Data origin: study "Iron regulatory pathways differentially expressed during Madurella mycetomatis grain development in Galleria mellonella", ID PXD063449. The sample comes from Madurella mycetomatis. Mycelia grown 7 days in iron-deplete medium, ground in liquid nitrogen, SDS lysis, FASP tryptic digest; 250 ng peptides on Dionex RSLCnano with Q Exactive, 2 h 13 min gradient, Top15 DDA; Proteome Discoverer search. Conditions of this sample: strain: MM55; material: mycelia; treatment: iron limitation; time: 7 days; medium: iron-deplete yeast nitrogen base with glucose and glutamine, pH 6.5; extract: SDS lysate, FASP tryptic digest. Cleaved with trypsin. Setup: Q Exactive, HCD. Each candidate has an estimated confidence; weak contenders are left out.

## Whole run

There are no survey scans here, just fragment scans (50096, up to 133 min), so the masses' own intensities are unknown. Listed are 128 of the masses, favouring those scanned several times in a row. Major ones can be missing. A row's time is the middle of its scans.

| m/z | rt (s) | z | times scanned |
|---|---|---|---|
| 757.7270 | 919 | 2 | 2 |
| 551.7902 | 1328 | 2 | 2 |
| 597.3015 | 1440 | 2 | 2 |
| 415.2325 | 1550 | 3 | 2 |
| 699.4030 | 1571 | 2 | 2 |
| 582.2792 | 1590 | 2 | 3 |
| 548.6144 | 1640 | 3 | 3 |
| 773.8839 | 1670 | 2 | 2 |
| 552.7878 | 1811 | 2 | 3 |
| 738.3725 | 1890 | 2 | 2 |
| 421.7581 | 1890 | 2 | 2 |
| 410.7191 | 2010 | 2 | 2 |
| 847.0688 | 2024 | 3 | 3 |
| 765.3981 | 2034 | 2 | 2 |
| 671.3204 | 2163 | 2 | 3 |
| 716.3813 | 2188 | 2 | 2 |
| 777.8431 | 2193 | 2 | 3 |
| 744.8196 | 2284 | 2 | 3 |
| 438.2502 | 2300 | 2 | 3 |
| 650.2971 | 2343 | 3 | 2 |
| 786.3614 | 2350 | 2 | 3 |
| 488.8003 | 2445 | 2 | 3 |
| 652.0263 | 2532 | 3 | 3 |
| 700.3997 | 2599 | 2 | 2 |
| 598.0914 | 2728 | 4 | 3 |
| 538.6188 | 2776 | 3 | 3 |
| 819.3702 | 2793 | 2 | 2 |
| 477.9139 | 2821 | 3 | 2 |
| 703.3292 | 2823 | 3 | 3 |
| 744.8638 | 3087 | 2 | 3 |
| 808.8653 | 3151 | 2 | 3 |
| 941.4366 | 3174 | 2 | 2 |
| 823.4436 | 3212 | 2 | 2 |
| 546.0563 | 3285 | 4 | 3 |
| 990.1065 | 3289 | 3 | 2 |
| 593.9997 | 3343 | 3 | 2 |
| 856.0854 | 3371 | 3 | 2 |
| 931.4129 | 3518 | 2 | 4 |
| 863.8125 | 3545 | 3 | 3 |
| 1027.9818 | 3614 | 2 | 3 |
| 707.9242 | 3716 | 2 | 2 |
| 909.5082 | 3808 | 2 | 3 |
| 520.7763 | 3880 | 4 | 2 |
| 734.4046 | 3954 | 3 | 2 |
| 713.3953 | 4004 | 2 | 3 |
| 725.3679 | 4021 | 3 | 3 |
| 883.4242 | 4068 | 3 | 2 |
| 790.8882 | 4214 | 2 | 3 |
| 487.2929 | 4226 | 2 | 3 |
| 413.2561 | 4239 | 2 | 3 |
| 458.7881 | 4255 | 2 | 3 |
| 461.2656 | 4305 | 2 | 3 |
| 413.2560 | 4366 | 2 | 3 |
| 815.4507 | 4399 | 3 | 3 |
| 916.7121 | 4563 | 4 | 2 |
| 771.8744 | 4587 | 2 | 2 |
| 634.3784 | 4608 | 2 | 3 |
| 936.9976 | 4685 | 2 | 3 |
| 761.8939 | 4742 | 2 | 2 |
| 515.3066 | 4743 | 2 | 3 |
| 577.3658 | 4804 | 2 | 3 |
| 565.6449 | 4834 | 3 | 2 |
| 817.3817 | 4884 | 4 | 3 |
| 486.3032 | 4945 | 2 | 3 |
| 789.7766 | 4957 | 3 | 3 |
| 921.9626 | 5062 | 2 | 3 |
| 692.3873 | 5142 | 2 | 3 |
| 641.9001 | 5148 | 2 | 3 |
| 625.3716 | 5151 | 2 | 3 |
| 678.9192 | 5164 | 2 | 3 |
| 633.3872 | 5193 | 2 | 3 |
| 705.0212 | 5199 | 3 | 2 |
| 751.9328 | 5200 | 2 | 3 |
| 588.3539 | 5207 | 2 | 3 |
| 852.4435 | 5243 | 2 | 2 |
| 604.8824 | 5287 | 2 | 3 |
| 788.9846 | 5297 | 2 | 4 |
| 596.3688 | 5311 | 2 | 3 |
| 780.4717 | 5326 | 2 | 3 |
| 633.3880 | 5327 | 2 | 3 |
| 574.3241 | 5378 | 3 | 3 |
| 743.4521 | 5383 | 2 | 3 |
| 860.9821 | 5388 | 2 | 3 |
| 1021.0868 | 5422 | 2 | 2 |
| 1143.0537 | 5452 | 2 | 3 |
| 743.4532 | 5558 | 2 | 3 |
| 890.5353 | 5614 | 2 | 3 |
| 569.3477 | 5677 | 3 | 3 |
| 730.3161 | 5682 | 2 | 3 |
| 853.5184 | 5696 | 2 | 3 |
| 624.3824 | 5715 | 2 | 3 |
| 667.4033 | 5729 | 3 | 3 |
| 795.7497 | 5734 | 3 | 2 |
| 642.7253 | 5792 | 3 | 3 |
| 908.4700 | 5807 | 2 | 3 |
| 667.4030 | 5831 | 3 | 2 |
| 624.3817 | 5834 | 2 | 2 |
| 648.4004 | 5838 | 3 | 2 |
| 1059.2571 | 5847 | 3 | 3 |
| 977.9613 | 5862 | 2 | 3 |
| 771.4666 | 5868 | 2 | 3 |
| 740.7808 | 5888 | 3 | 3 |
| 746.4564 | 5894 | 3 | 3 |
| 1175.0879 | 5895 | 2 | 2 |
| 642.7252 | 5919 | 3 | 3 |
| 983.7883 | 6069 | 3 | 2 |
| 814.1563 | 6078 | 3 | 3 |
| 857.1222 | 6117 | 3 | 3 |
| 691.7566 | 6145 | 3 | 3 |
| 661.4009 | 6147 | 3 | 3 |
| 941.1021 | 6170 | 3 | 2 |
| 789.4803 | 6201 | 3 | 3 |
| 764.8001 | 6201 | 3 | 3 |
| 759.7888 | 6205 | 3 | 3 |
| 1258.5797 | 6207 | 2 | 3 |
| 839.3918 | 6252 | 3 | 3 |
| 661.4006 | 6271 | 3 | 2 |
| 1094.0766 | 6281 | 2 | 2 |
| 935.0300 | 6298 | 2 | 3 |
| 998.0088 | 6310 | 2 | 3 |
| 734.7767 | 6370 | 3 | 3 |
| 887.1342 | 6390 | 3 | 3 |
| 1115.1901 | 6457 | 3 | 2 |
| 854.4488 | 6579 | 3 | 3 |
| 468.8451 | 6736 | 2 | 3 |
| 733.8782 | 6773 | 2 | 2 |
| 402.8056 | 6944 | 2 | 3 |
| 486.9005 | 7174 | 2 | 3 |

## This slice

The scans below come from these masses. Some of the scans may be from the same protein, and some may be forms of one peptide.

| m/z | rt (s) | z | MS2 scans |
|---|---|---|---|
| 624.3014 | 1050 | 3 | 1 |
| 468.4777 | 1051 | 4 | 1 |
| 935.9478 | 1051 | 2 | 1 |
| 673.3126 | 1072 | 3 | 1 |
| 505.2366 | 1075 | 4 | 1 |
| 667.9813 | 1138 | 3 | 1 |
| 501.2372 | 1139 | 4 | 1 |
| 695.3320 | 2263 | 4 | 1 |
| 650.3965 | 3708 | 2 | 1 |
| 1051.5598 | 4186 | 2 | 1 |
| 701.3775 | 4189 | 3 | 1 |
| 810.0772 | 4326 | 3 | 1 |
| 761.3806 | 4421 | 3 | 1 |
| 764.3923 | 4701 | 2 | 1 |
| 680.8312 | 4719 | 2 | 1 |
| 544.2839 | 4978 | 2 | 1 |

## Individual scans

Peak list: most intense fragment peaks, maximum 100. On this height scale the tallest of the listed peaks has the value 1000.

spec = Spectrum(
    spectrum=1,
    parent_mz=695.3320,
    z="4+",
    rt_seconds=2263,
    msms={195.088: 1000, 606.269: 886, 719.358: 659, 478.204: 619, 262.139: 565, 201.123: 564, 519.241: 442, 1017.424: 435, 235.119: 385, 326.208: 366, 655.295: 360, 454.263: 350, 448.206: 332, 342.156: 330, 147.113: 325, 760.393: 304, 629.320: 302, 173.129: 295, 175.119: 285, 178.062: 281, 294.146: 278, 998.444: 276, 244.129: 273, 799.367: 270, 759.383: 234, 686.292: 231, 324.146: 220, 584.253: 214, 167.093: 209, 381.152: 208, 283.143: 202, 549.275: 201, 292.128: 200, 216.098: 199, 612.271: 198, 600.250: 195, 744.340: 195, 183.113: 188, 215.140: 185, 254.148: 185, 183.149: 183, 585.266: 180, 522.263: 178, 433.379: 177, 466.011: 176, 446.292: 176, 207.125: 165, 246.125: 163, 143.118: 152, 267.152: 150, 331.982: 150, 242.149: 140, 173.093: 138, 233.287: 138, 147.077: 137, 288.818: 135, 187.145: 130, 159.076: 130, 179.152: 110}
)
Possible identities:
1) GHFQNASGC(cam)LFHPHQDLIISAGEDK, probability 90%
Fragment annotation: 147.11 y1, 167.09 a2, 195.09 b2, 216.10 ASG internal, 244.13 y2-H2O, 262.14 y2, 324.15 b3-H2O, 342.16 b3, 381.15 HQD internal, 448.21 y4, 478.20 PHQD internal, 519.24 y5, 522.26 y10-NH3 2+, 584.25 b5, 606.27 y6, 655.30 b6, 719.36 y7

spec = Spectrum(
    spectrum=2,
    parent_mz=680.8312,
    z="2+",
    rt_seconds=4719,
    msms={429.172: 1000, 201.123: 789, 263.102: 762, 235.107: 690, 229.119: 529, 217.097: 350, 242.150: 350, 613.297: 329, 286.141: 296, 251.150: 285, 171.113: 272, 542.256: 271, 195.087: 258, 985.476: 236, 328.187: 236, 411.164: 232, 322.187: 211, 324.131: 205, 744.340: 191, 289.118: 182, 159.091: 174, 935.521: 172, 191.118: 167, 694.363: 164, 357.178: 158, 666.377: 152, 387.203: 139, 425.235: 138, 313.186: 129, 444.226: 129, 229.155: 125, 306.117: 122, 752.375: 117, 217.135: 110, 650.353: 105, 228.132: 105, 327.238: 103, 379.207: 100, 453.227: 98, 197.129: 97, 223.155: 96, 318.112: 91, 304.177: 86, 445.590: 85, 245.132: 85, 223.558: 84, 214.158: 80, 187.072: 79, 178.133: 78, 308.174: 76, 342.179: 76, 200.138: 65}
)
Possible identities:
1) FDLGALMALHGES, probability 99%
Fragment annotation: 235.11 a2, 242.15 LGA internal, 263.10 b2, 286.14 DLG internal, 306.12 HGE-H2O internal, 308.17 LHG internal, 322.19 ALH internal, 324.13 HGE internal, 357.18 DLGA internal, 379.21 ALHG internal, 387.20 ALMA internal, 411.16 y4-H2O, 429.17 y4, 453.23 MALH internal, 542.26 y5, 613.30 y6, 744.34 y7, 985.48 y10

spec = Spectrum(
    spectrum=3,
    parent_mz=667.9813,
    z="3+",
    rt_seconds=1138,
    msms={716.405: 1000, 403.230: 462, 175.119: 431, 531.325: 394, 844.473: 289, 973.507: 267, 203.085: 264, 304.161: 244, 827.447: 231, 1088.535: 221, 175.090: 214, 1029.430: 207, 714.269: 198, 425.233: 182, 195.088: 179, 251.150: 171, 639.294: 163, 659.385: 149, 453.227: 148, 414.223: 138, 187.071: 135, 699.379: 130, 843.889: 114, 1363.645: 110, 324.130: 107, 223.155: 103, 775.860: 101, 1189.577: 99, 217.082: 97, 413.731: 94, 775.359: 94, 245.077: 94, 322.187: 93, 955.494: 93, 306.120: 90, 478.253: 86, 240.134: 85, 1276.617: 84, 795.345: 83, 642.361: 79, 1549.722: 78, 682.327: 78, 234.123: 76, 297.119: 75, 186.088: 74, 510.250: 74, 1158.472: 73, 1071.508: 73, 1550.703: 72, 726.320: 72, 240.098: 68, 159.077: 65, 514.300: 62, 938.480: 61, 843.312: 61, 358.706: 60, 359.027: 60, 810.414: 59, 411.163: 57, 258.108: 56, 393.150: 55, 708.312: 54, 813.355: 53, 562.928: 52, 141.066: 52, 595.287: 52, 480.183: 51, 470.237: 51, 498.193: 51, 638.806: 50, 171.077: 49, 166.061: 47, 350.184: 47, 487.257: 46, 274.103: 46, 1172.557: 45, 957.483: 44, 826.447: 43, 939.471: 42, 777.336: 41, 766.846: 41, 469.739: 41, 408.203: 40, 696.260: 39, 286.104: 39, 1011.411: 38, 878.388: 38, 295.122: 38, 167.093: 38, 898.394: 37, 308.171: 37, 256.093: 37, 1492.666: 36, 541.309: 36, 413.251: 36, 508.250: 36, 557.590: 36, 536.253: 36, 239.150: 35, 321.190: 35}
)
Possible identities:
1) MALHGESSTDEQGQKVER, probability 99%
Fragment annotation: 159.08 GE-CO internal, 167.09 HG-CO internal, 175.09 a2, 175.12 y1, 186.09 QG internal, 187.07 GE internal, 195.09 HG internal, 203.09 b2, 217.08 ES internal, 223.16 LH-CO internal, 240.10 EQ-H2O internal, 245.08 DE internal, 251.15 LH internal, 256.09 GES-H2O internal, 258.11 EQ internal, 274.10 GES internal, 304.16 y2, 306.12 HGE-H2O internal, 308.17 LHG internal, 321.19 y5-H2O 2+, 322.19 ALH internal, 324.13 HGE internal, 358.71 y6 2+, 403.23 y3, 411.16 HGES internal, 413.25 GQKV internal, 413.73 y7-H2O 2+, 414.22 y7-NH3 2+, 425.23 a4, 453.23 b4, 478.25 y8-H2O 2+, 487.26 y8 2+, 510.25 b5, 514.30 y4-NH3, 531.33 y4, 536.25 y9-NH3 2+, 562.93 y15 3+, 638.81 y11 2+, 639.29 b6, 642.36 y5-NH3, 659.39 y5, 682.33 y12 2+, 699.38 y6-NH3, 708.31 b7-H2O, 716.41 y6, 726.32 b7, 766.85 y14-NH3 2+, 775.36 y14 2+, 775.86 y14 2+ isotope, 795.35 b8-H2O, 813.36 b8, 826.45 y7-H2O, 843.89 y15 2+, 955.49 y8-H2O, 973.51 y8, 1011.41 b10-H2O, 1029.43 b10, 1071.51 y9-NH3, 1088.54 y9, 1158.47 b11, 1172.56 y10-NH3, 1189.58 y10, 1276.62 y11, 1363.65 y12, 1549.72 y14

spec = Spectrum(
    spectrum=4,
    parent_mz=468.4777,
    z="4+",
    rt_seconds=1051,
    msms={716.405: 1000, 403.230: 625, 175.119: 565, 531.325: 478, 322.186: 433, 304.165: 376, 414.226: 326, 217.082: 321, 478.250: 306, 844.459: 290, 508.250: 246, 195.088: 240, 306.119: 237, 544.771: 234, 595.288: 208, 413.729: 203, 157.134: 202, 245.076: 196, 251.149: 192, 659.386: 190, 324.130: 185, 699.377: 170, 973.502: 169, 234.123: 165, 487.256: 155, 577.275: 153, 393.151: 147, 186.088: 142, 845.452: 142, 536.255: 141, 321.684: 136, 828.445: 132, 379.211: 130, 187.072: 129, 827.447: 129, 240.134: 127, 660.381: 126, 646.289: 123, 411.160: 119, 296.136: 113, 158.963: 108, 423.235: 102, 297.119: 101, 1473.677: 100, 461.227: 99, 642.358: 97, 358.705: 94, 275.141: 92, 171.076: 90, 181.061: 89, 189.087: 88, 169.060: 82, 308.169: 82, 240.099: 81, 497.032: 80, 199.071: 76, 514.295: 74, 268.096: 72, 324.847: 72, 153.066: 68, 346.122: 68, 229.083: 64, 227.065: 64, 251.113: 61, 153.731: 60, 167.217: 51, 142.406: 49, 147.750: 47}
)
Relative to scan 3, this peptide measures about 131.04 Da lighter. The peaks in common include that scan's y2, y3, y4, y5, y6, y6 2+, y8 and y8 2+. Moved by the same mass: scan 3's b4 to 322.19 (b3 here), b5 to 379.21 (b4 here), b6 to 508.25 (b5 here), b7 to 595.29 (b6 here).
Possible identities:
1) ALHGESSTDEQGQKVER, probability 99%
Fragment annotation: 157.13 a2, 169.06 GE-H2O internal, 171.08 ST-H2O internal, 175.12 y1, 186.09 QG internal, 187.07 GE internal, 189.09 ST internal, 195.09 HG internal, 199.07 ES-H2O internal, 217.08 ES internal, 227.07 DE-H2O internal, 245.08 DE internal, 251.15 LH internal, 304.17 y2, 306.12 HGE-H2O internal, 308.17 LHG internal, 321.68 y5-NH3 2+, 322.19 b3, 324.13 HGE internal, 346.12 TDE internal, 358.71 y6 2+, 379.21 b4, 403.23 y3, 411.16 HGES internal, 413.73 y7-H2O 2+, 414.23 y7-NH3 2+, 478.25 y8-H2O 2+, 487.26 y8 2+, 508.25 b5, 514.30 y4-NH3, 531.33 y4, 536.26 y9-NH3 2+, 544.77 y9 2+, 577.28 b6-H2O, 595.29 b6, 642.36 y5-NH3, 659.39 y5, 699.38 y6-NH3, 716.41 y6, 827.45 y7-NH3, 828.45 y7-NH3 isotope, 844.46 y7, 973.50 y8

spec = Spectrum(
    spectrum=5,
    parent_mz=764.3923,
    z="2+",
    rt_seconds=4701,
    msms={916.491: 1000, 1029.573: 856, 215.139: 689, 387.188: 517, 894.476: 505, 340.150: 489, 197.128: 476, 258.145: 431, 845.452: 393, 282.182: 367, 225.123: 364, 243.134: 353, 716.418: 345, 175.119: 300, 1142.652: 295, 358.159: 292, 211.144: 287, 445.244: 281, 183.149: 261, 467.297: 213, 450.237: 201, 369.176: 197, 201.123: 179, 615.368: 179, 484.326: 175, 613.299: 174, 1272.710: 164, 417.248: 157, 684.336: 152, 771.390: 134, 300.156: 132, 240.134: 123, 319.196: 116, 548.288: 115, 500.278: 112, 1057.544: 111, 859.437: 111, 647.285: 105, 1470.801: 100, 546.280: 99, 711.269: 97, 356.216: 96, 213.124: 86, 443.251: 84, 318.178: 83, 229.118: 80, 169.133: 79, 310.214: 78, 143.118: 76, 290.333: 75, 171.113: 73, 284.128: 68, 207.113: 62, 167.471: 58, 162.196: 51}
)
Possible identities:
1) EIDLYPLAYMTAK, probability 99%
Fragment annotation: 201.12 y2-NH3, 215.14 a2, 225.12 b2-H2O, 243.13 b2, 282.18 PLA internal, 319.20 y3, 340.15 b3-H2O, 358.16 b3, 445.24 YPLA internal, 450.24 y4, 613.30 y5, 684.34 y6, 894.48 y8, 1057.54 y9
Apparently also in the isolation window: SGIEILAETMPVLR/2 at m/z 764.92, with 175.12 y1, 258.15 b3, 387.19 b4, 484.33 y4, 845.45 y7, 916.49 y8, 1029.57 y9, 1142.65 y10

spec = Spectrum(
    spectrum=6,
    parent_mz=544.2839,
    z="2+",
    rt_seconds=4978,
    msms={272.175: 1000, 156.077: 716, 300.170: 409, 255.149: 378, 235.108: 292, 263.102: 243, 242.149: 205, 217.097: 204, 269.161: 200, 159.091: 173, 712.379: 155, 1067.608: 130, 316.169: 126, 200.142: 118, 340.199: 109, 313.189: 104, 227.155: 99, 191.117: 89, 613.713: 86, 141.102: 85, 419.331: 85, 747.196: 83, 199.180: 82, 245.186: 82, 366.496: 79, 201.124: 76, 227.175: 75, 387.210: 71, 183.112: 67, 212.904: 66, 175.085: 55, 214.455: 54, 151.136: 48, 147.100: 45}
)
Compared with scan 2, this peptide measures about 273.09 Da lighter. Recurring here: that scan's b2. Moved by the same mass: scan 2's y4 to 156.08 (y1 here), y5 to 269.16 (y2 here), y6 to 340.20 (y3 here), y10 to 712.38 (y7 here).
Possible identities:
1) FDLGALMALH, probability 99%
Fragment annotation: 156.08 y1, 235.11 a2, 242.15 LGA internal, 263.10 b2, 269.16 y2, 316.17 ALM internal, 340.20 y3, 712.38 y7

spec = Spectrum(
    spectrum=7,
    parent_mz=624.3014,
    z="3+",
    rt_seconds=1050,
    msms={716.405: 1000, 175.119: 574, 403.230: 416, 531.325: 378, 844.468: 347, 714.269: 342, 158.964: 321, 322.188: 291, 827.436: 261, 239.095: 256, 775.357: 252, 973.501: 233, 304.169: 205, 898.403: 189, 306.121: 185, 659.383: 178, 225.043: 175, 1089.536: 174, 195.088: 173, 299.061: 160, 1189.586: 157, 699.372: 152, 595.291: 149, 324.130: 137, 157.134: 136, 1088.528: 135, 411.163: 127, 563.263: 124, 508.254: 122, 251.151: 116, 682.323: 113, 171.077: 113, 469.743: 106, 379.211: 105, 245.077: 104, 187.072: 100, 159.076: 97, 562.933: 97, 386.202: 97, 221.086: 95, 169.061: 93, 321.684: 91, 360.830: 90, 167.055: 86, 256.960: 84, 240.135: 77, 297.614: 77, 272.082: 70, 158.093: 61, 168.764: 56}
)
The same neutral mass as scan 4, in a different charge state and at about the same time. Recurring here: scan 4's b6, y1, y3, y4, y5, y6, y7 and y8.
Possible identities:
1) ALHGESSTDEQGQKVER, probability 99%
Fragment annotation: 157.13 a2, 158.09 y1-NH3, 159.08 GE-CO internal, 169.06 GE-H2O internal, 175.12 y1, 187.07 GE internal, 195.09 HG internal, 245.08 DE internal, 251.15 LH internal, 306.12 HGE-H2O internal, 321.68 y5-NH3 2+, 322.19 b3, 324.13 HGE internal, 379.21 b4, 386.20 y3-NH3, 403.23 y3, 411.16 HGES internal, 508.25 b5, 531.33 y4, 595.29 b6, 659.38 y5, 682.32 b7, 699.37 y6-NH3, 716.41 y6, 775.36 y14 2+, 827.44 y7-NH3, 844.47 y7, 898.40 b9, 973.50 y8, 1088.53 y9, 1089.54 y9 isotope, 1189.59 y10

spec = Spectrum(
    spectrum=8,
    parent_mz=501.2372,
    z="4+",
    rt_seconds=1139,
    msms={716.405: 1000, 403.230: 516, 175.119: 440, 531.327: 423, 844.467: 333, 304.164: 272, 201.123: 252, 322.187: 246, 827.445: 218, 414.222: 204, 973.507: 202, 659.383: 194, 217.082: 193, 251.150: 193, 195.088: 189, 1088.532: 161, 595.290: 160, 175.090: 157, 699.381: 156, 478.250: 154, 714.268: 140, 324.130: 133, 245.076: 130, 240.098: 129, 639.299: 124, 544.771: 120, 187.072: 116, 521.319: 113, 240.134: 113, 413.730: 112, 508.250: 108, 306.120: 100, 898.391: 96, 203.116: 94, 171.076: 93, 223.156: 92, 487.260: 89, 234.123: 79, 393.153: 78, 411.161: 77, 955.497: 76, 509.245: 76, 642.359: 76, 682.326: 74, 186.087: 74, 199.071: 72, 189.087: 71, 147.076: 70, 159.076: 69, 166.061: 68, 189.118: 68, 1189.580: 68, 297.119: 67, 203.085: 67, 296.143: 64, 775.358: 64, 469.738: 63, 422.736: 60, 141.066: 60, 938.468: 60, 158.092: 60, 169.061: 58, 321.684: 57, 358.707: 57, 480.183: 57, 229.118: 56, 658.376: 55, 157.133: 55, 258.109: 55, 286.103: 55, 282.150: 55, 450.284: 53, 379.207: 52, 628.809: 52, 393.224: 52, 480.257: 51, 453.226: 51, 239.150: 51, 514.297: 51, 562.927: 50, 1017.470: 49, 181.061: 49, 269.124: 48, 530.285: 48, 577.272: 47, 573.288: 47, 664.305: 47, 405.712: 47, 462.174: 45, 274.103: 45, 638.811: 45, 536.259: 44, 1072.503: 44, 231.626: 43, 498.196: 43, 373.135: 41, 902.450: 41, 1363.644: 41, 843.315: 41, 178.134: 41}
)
The same neutral mass as scan 3, in a different charge state and at about the same time. Shared peaks include that scan's y8 2+, y9, y10, y11 2+, y12, y12 2+, y14 2+ and y15 3+.
Possible identities:
1) MALHGESSTDEQGQKVER, probability 99%
Fragment annotation: 158.09 y1-NH3, 159.08 GE-CO internal, 169.06 GE-H2O internal, 171.08 ST-H2O internal, 175.09 a2, 175.12 y1, 186.09 QG internal, 187.07 GE internal, 189.09 ST internal, 195.09 HG internal, 199.07 ES-H2O internal, 201.12 VE-CO internal, 203.09 b2, 217.08 ES internal, 223.16 LH-CO internal, 229.12 VE internal, 240.10 EQ-H2O internal, 245.08 DE internal, 251.15 LH internal, 258.11 EQ internal, 274.10 GES internal, 304.16 y2, 306.12 HGE-H2O internal, 321.68 y5-NH3 2+, 322.19 ALH internal, 324.13 HGE internal, 358.71 y6 2+, 373.14 DEQ internal, 379.21 ALHG internal, 403.23 y3, 411.16 HGES internal, 413.73 y7-H2O 2+, 414.22 y7-NH3 2+, 422.74 y7 2+, 453.23 b4, 478.25 y8-H2O 2+, 487.26 y8 2+, 514.30 y4-NH3, 531.33 y4, 536.26 y9-NH3 2+, 544.77 y9 2+, 562.93 y15 3+, 595.29 y10 2+, 638.81 y11 2+, 642.36 y5-NH3, 659.38 y5, 682.33 y12 2+, 699.38 y6-NH3, 716.41 y6, 775.36 y14 2+, 827.45 y7-NH3, 844.47 y7, 955.50 y8-H2O, 973.51 y8, 1088.53 y9, 1189.58 y10, 1363.64 y12

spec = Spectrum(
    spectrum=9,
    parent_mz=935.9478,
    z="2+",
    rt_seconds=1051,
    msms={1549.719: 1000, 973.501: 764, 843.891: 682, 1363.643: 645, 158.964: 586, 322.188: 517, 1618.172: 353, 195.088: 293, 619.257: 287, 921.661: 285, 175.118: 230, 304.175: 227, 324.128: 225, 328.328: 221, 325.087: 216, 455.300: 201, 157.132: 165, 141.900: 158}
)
The same neutral mass as scan 4, at another charge and at about the same time. The peaks in common include scan 4's b3, y1 and y8.
Possible identities:
1) ALHGESSTDEQGQKVER, probability 90%
Fragment annotation: 157.13 a2, 175.12 y1, 195.09 HG internal, 304.18 b3-H2O, 322.19 b3, 324.13 HGE internal, 843.89 y15 2+, 973.50 y8, 1363.64 y12, 1549.72 y14

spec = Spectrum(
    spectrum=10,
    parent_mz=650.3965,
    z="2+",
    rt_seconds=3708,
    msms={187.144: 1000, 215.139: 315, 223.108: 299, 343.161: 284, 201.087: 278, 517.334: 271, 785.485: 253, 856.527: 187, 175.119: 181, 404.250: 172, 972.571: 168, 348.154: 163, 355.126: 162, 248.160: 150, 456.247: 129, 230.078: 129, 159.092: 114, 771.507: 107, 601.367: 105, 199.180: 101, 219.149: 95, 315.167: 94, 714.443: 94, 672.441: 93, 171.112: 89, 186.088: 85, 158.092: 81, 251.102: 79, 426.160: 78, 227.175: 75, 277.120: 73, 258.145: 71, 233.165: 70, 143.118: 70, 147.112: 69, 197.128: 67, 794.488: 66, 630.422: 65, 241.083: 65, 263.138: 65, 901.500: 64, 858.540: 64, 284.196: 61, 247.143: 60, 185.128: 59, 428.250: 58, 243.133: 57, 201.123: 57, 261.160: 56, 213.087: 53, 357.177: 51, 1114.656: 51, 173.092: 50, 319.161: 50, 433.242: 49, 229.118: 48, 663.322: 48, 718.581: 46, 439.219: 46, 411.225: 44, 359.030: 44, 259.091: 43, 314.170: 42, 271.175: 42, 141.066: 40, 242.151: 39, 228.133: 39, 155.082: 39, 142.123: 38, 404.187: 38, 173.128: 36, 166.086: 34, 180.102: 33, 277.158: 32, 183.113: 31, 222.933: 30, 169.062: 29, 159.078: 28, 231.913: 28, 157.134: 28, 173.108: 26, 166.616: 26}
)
Possible identities: no peptide assigned

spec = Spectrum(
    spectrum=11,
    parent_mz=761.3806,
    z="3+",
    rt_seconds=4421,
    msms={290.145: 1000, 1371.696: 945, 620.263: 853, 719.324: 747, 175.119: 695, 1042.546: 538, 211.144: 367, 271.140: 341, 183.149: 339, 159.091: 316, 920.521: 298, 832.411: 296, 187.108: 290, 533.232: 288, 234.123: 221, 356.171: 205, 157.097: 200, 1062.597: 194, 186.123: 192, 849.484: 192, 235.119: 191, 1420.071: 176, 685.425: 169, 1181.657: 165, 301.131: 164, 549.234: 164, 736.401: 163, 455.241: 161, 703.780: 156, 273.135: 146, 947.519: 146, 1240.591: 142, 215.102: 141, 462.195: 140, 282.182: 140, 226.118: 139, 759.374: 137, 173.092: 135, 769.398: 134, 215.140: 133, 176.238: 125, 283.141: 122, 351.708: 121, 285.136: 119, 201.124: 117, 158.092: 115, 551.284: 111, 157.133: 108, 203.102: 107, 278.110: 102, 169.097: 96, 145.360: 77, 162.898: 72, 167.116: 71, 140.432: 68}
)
Possible identities:
1) GVNWVAFHPTMPLIVSAGDDR, probability 99%
Fragment annotation: 157.10 b2, 158.09 y1-NH3, 159.09 Imm-W, 169.10 VS-H2O internal, 175.12 y1, 183.15 PL-CO internal, 187.11 VS internal, 211.14 PL internal, 235.12 HP internal, 271.14 b3, 273.14 NW-CO internal, 285.14 FH internal, 290.15 y2, 301.13 NW internal, 356.17 AFH internal, 455.24 VAFH internal, 462.20 y4, 533.23 y5, 620.26 y6, 719.32 y7, 832.41 y8, 1042.55 y10, 1240.59 b11, 1371.70 y13

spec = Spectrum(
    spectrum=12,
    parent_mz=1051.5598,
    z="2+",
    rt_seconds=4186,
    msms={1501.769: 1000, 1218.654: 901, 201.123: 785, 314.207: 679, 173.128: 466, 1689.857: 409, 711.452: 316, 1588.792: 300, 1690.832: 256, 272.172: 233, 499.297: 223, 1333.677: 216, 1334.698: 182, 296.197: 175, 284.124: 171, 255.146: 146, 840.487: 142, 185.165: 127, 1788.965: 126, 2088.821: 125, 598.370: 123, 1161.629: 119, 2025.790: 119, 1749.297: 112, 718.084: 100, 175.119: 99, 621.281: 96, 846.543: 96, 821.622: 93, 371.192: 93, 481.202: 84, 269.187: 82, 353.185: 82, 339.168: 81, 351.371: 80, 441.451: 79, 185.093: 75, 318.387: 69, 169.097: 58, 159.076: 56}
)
Possible identities:
1) SILVTSPADGGTYELVNLPR, probability 99%
Fragment annotation: 159.08 GT internal, 169.10 PA internal, 173.13 a2, 175.12 y1, 185.09 SP internal, 201.12 b2, 255.15 y2-NH3, 272.17 y2, 284.12 PAD internal, 296.20 b3-H2O, 314.21 b3, 499.30 y4, 598.37 y5, 711.45 y6, 840.49 y7, 1161.63 y10, 1218.65 y11, 1333.68 y12, 1501.77 y14, 1588.79 y15, 1689.86 y16

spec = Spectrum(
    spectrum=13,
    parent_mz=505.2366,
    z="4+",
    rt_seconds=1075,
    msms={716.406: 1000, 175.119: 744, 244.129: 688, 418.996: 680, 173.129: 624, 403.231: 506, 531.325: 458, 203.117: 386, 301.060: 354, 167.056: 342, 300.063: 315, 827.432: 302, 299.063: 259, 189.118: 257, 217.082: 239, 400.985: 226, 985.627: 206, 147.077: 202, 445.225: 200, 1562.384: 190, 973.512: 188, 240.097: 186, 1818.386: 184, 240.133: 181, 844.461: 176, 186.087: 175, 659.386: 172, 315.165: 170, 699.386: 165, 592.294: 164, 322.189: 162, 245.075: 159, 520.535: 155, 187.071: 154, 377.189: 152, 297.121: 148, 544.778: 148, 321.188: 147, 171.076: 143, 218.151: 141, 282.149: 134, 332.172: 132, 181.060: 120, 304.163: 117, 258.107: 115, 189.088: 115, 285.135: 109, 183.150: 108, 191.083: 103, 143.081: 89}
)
Against scan 3, the neutral mass is about 16.00 Da heavier. Shared peaks include scan 3's y1, y2, y3, y4, y5, y6 and y8.
Possible identities:
1) M(ox)ALHGESSTDEQGQKVER, probability 98%
Fragment annotation: 175.12 y1, 191.08 a2, 304.16 y2, 321.19 y5-H2O 2+, 322.19 ALH internal, 403.23 y3, 531.33 y4, 544.78 y9 2+, 659.39 y5, 699.39 y6-NH3, 716.41 y6, 827.43 y7-NH3, 844.46 y7, 973.51 y8

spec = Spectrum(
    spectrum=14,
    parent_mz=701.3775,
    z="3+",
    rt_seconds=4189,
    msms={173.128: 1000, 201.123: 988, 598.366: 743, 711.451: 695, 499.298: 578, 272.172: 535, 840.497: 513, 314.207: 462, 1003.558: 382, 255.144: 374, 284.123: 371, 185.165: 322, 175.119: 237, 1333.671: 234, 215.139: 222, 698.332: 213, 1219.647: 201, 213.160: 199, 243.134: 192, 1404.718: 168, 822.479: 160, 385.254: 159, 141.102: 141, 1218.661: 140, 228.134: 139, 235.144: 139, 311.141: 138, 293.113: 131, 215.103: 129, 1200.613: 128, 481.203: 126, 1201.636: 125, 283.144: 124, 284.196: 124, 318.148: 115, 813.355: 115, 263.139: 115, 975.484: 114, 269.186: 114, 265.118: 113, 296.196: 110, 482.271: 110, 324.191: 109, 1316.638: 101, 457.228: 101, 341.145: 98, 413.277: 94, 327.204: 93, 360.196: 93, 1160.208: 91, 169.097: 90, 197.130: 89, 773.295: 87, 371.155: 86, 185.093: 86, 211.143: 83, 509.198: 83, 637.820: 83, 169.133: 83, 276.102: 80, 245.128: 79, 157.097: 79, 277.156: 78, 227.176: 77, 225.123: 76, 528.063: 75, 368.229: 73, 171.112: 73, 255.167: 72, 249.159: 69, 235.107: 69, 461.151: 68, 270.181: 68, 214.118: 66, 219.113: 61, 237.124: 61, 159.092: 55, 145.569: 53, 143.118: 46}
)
Same neutral mass as scan 12, at another charge and at about the same time. Shared peaks include scan 12's b3, y1, y2, y4, y5, y6, y7 and y12.
Possible identities:
1) SILVTSPADGGTYELVNLPR, probability 99%
Fragment annotation: 141.10 PA-CO internal, 157.10 SP-CO internal, 169.10 PA internal, 173.13 a2, 175.12 y1, 185.09 SP internal, 185.17 LV-CO internal, 201.12 b2, 211.14 LP internal, 213.16 LV internal, 214.12 VN internal, 215.14 EL-CO internal, 225.12 EL-H2O internal, 227.18 IL internal, 228.13 NL internal, 237.12 TY-CO internal, 243.13 EL internal, 255.14 y2-NH3, 265.12 TY internal, 272.17 y2, 284.12 PAD internal, 293.11 YE internal, 296.20 b3-H2O, 314.21 b3, 327.20 LVN internal, 341.15 PADG internal, 368.23 y3-NH3, 371.16 SPAD internal, 385.25 y3, 413.28 b4, 482.27 y4-NH3, 499.30 y4, 598.37 y5, 711.45 y6, 822.48 y7-H2O, 840.50 y7, 1003.56 y8, 1316.64 y12-NH3, 1333.67 y12, 1404.72 y13

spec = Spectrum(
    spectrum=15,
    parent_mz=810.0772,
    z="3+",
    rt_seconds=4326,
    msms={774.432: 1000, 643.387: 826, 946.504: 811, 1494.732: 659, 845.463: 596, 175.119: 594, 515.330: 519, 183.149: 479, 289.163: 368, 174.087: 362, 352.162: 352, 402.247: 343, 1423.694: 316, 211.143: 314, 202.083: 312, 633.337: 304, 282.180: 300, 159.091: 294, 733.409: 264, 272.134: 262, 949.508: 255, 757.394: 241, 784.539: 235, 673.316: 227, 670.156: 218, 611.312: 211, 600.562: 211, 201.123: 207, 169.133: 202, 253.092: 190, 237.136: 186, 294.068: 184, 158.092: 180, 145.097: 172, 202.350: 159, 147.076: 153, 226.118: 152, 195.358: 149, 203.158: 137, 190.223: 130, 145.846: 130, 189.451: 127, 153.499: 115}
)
Possible identities:
1) NSPLAVDHVAGGSFETAMQLLNR via the M+1 peak, probability 99%
Fragment annotation: 158.09 y1-NH3, 174.09 a2, 175.12 y1, 183.15 PL-CO internal, 202.08 b2, 211.14 PL internal, 237.14 HV internal, 253.09 DH internal, 272.13 y2-NH3, 282.18 PLA internal, 289.16 y2, 352.16 VDH internal, 402.25 y3, 515.33 y4, 633.34 PLAVDH internal, 643.39 y5, 757.39 y6-NH3, 774.43 y6, 845.46 y7, 946.50 y8, 1423.69 y13, 1494.73 y14

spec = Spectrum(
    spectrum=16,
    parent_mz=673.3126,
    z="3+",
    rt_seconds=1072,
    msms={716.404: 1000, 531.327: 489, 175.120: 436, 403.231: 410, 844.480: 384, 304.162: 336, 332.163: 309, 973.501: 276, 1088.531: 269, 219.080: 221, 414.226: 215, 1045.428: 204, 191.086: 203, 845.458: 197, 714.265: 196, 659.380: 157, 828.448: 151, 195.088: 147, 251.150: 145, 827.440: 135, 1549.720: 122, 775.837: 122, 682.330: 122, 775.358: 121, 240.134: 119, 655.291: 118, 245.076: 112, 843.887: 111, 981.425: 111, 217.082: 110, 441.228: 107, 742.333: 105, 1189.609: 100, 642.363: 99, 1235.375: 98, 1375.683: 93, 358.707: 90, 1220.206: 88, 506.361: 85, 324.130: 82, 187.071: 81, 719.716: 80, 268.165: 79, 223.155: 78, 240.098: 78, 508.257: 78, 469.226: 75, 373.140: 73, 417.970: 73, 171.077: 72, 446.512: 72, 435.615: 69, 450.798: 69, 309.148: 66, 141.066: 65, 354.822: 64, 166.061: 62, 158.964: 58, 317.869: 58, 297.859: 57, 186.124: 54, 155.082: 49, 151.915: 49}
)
The same neutral mass as scan 13, at another charge and at about the same time. The peaks in common include scan 13's y1, y2, y3, y4, y5, y6 and y8.
Possible identities:
1) M(ox)ALHGESSTDEQGQKVER, probability 99%
Fragment annotation: 155.08 b2-CH4SO, 175.12 y1, 187.07 GE internal, 191.09 a2, 195.09 HG internal, 217.08 ES internal, 219.08 b2, 223.16 LH-CO internal, 245.08 DE internal, 251.15 LH internal, 268.17 b3-CH4SO, 304.16 y2, 324.13 HGE internal, 332.16 b3, 358.71 y6 2+, 403.23 y3, 414.23 y7-NH3 2+, 441.23 a4, 469.23 b4, 531.33 y4, 642.36 y5-NH3, 655.29 b6, 659.38 y5, 682.33 y12 2+, 716.40 y6, 742.33 b7, 775.36 y14 2+, 827.44 y7-NH3, 843.89 y15 2+, 973.50 y8, 981.43 b10-CH4SO, 1045.43 b10, 1088.53 y9, 1549.72 y14

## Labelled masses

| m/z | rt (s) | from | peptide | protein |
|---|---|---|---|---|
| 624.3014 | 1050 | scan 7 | ALHGESSTDEQGQKVER | RPS1 |
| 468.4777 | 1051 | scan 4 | ALHGESSTDEQGQKVER | RPS1 |
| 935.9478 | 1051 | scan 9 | ALHGESSTDEQGQKVER | RPS1 |
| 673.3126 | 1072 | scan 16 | M(ox)ALHGESSTDEQGQKVER | RPS1 |
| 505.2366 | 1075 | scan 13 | M(ox)ALHGESSTDEQGQKVER | RPS1 |
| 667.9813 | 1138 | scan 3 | MALHGESSTDEQGQKVER | RPS1 |
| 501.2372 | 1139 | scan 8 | MALHGESSTDEQGQKVER | RPS1 |
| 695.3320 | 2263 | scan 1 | GHFQNASGC(cam)LFHPHQDLIISAGEDK | Coatomer subunit alpha (A0A175VTN6) |
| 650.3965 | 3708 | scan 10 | not assigned | - |
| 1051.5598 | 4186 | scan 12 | SILVTSPADGGTYELVNLPR | Coatomer subunit alpha (A0A175VTN6) |
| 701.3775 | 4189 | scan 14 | SILVTSPADGGTYELVNLPR | Coatomer subunit alpha (A0A175VTN6) |
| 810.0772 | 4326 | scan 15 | NSPLAVDHVAGGSFETAMQLLNR via the M+1 peak | Coatomer subunit alpha (A0A175VTN6) |
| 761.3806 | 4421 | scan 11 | GVNWVAFHPTMPLIVSAGDDR | Coatomer subunit alpha (A0A175VTN6) |
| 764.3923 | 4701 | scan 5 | EIDLYPLAYMTAK | Coatomer subunit alpha (A0A175VTN6) |
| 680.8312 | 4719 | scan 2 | FDLGALMALHGES | RPS1 |
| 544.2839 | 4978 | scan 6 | FDLGALMALH | RPS1 |

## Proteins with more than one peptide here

- Scans 1, 5, 11, 12, 14 and 15: 5 peptides of Coatomer subunit alpha (MMYC01_208618, A0A175VTN6). These scans cover residues 214-234, 254-278, 387-406, 760-772 and 910-932 of its 1213 residues.
- Scans 2, 3, 4, 6, 7, 8, 9, 13 and 16: 4 peptides of Small ribosomal subunit protein eS1 (RPS1, A0A175WDK0). These scans cover residues 223-246 of its 256 residues.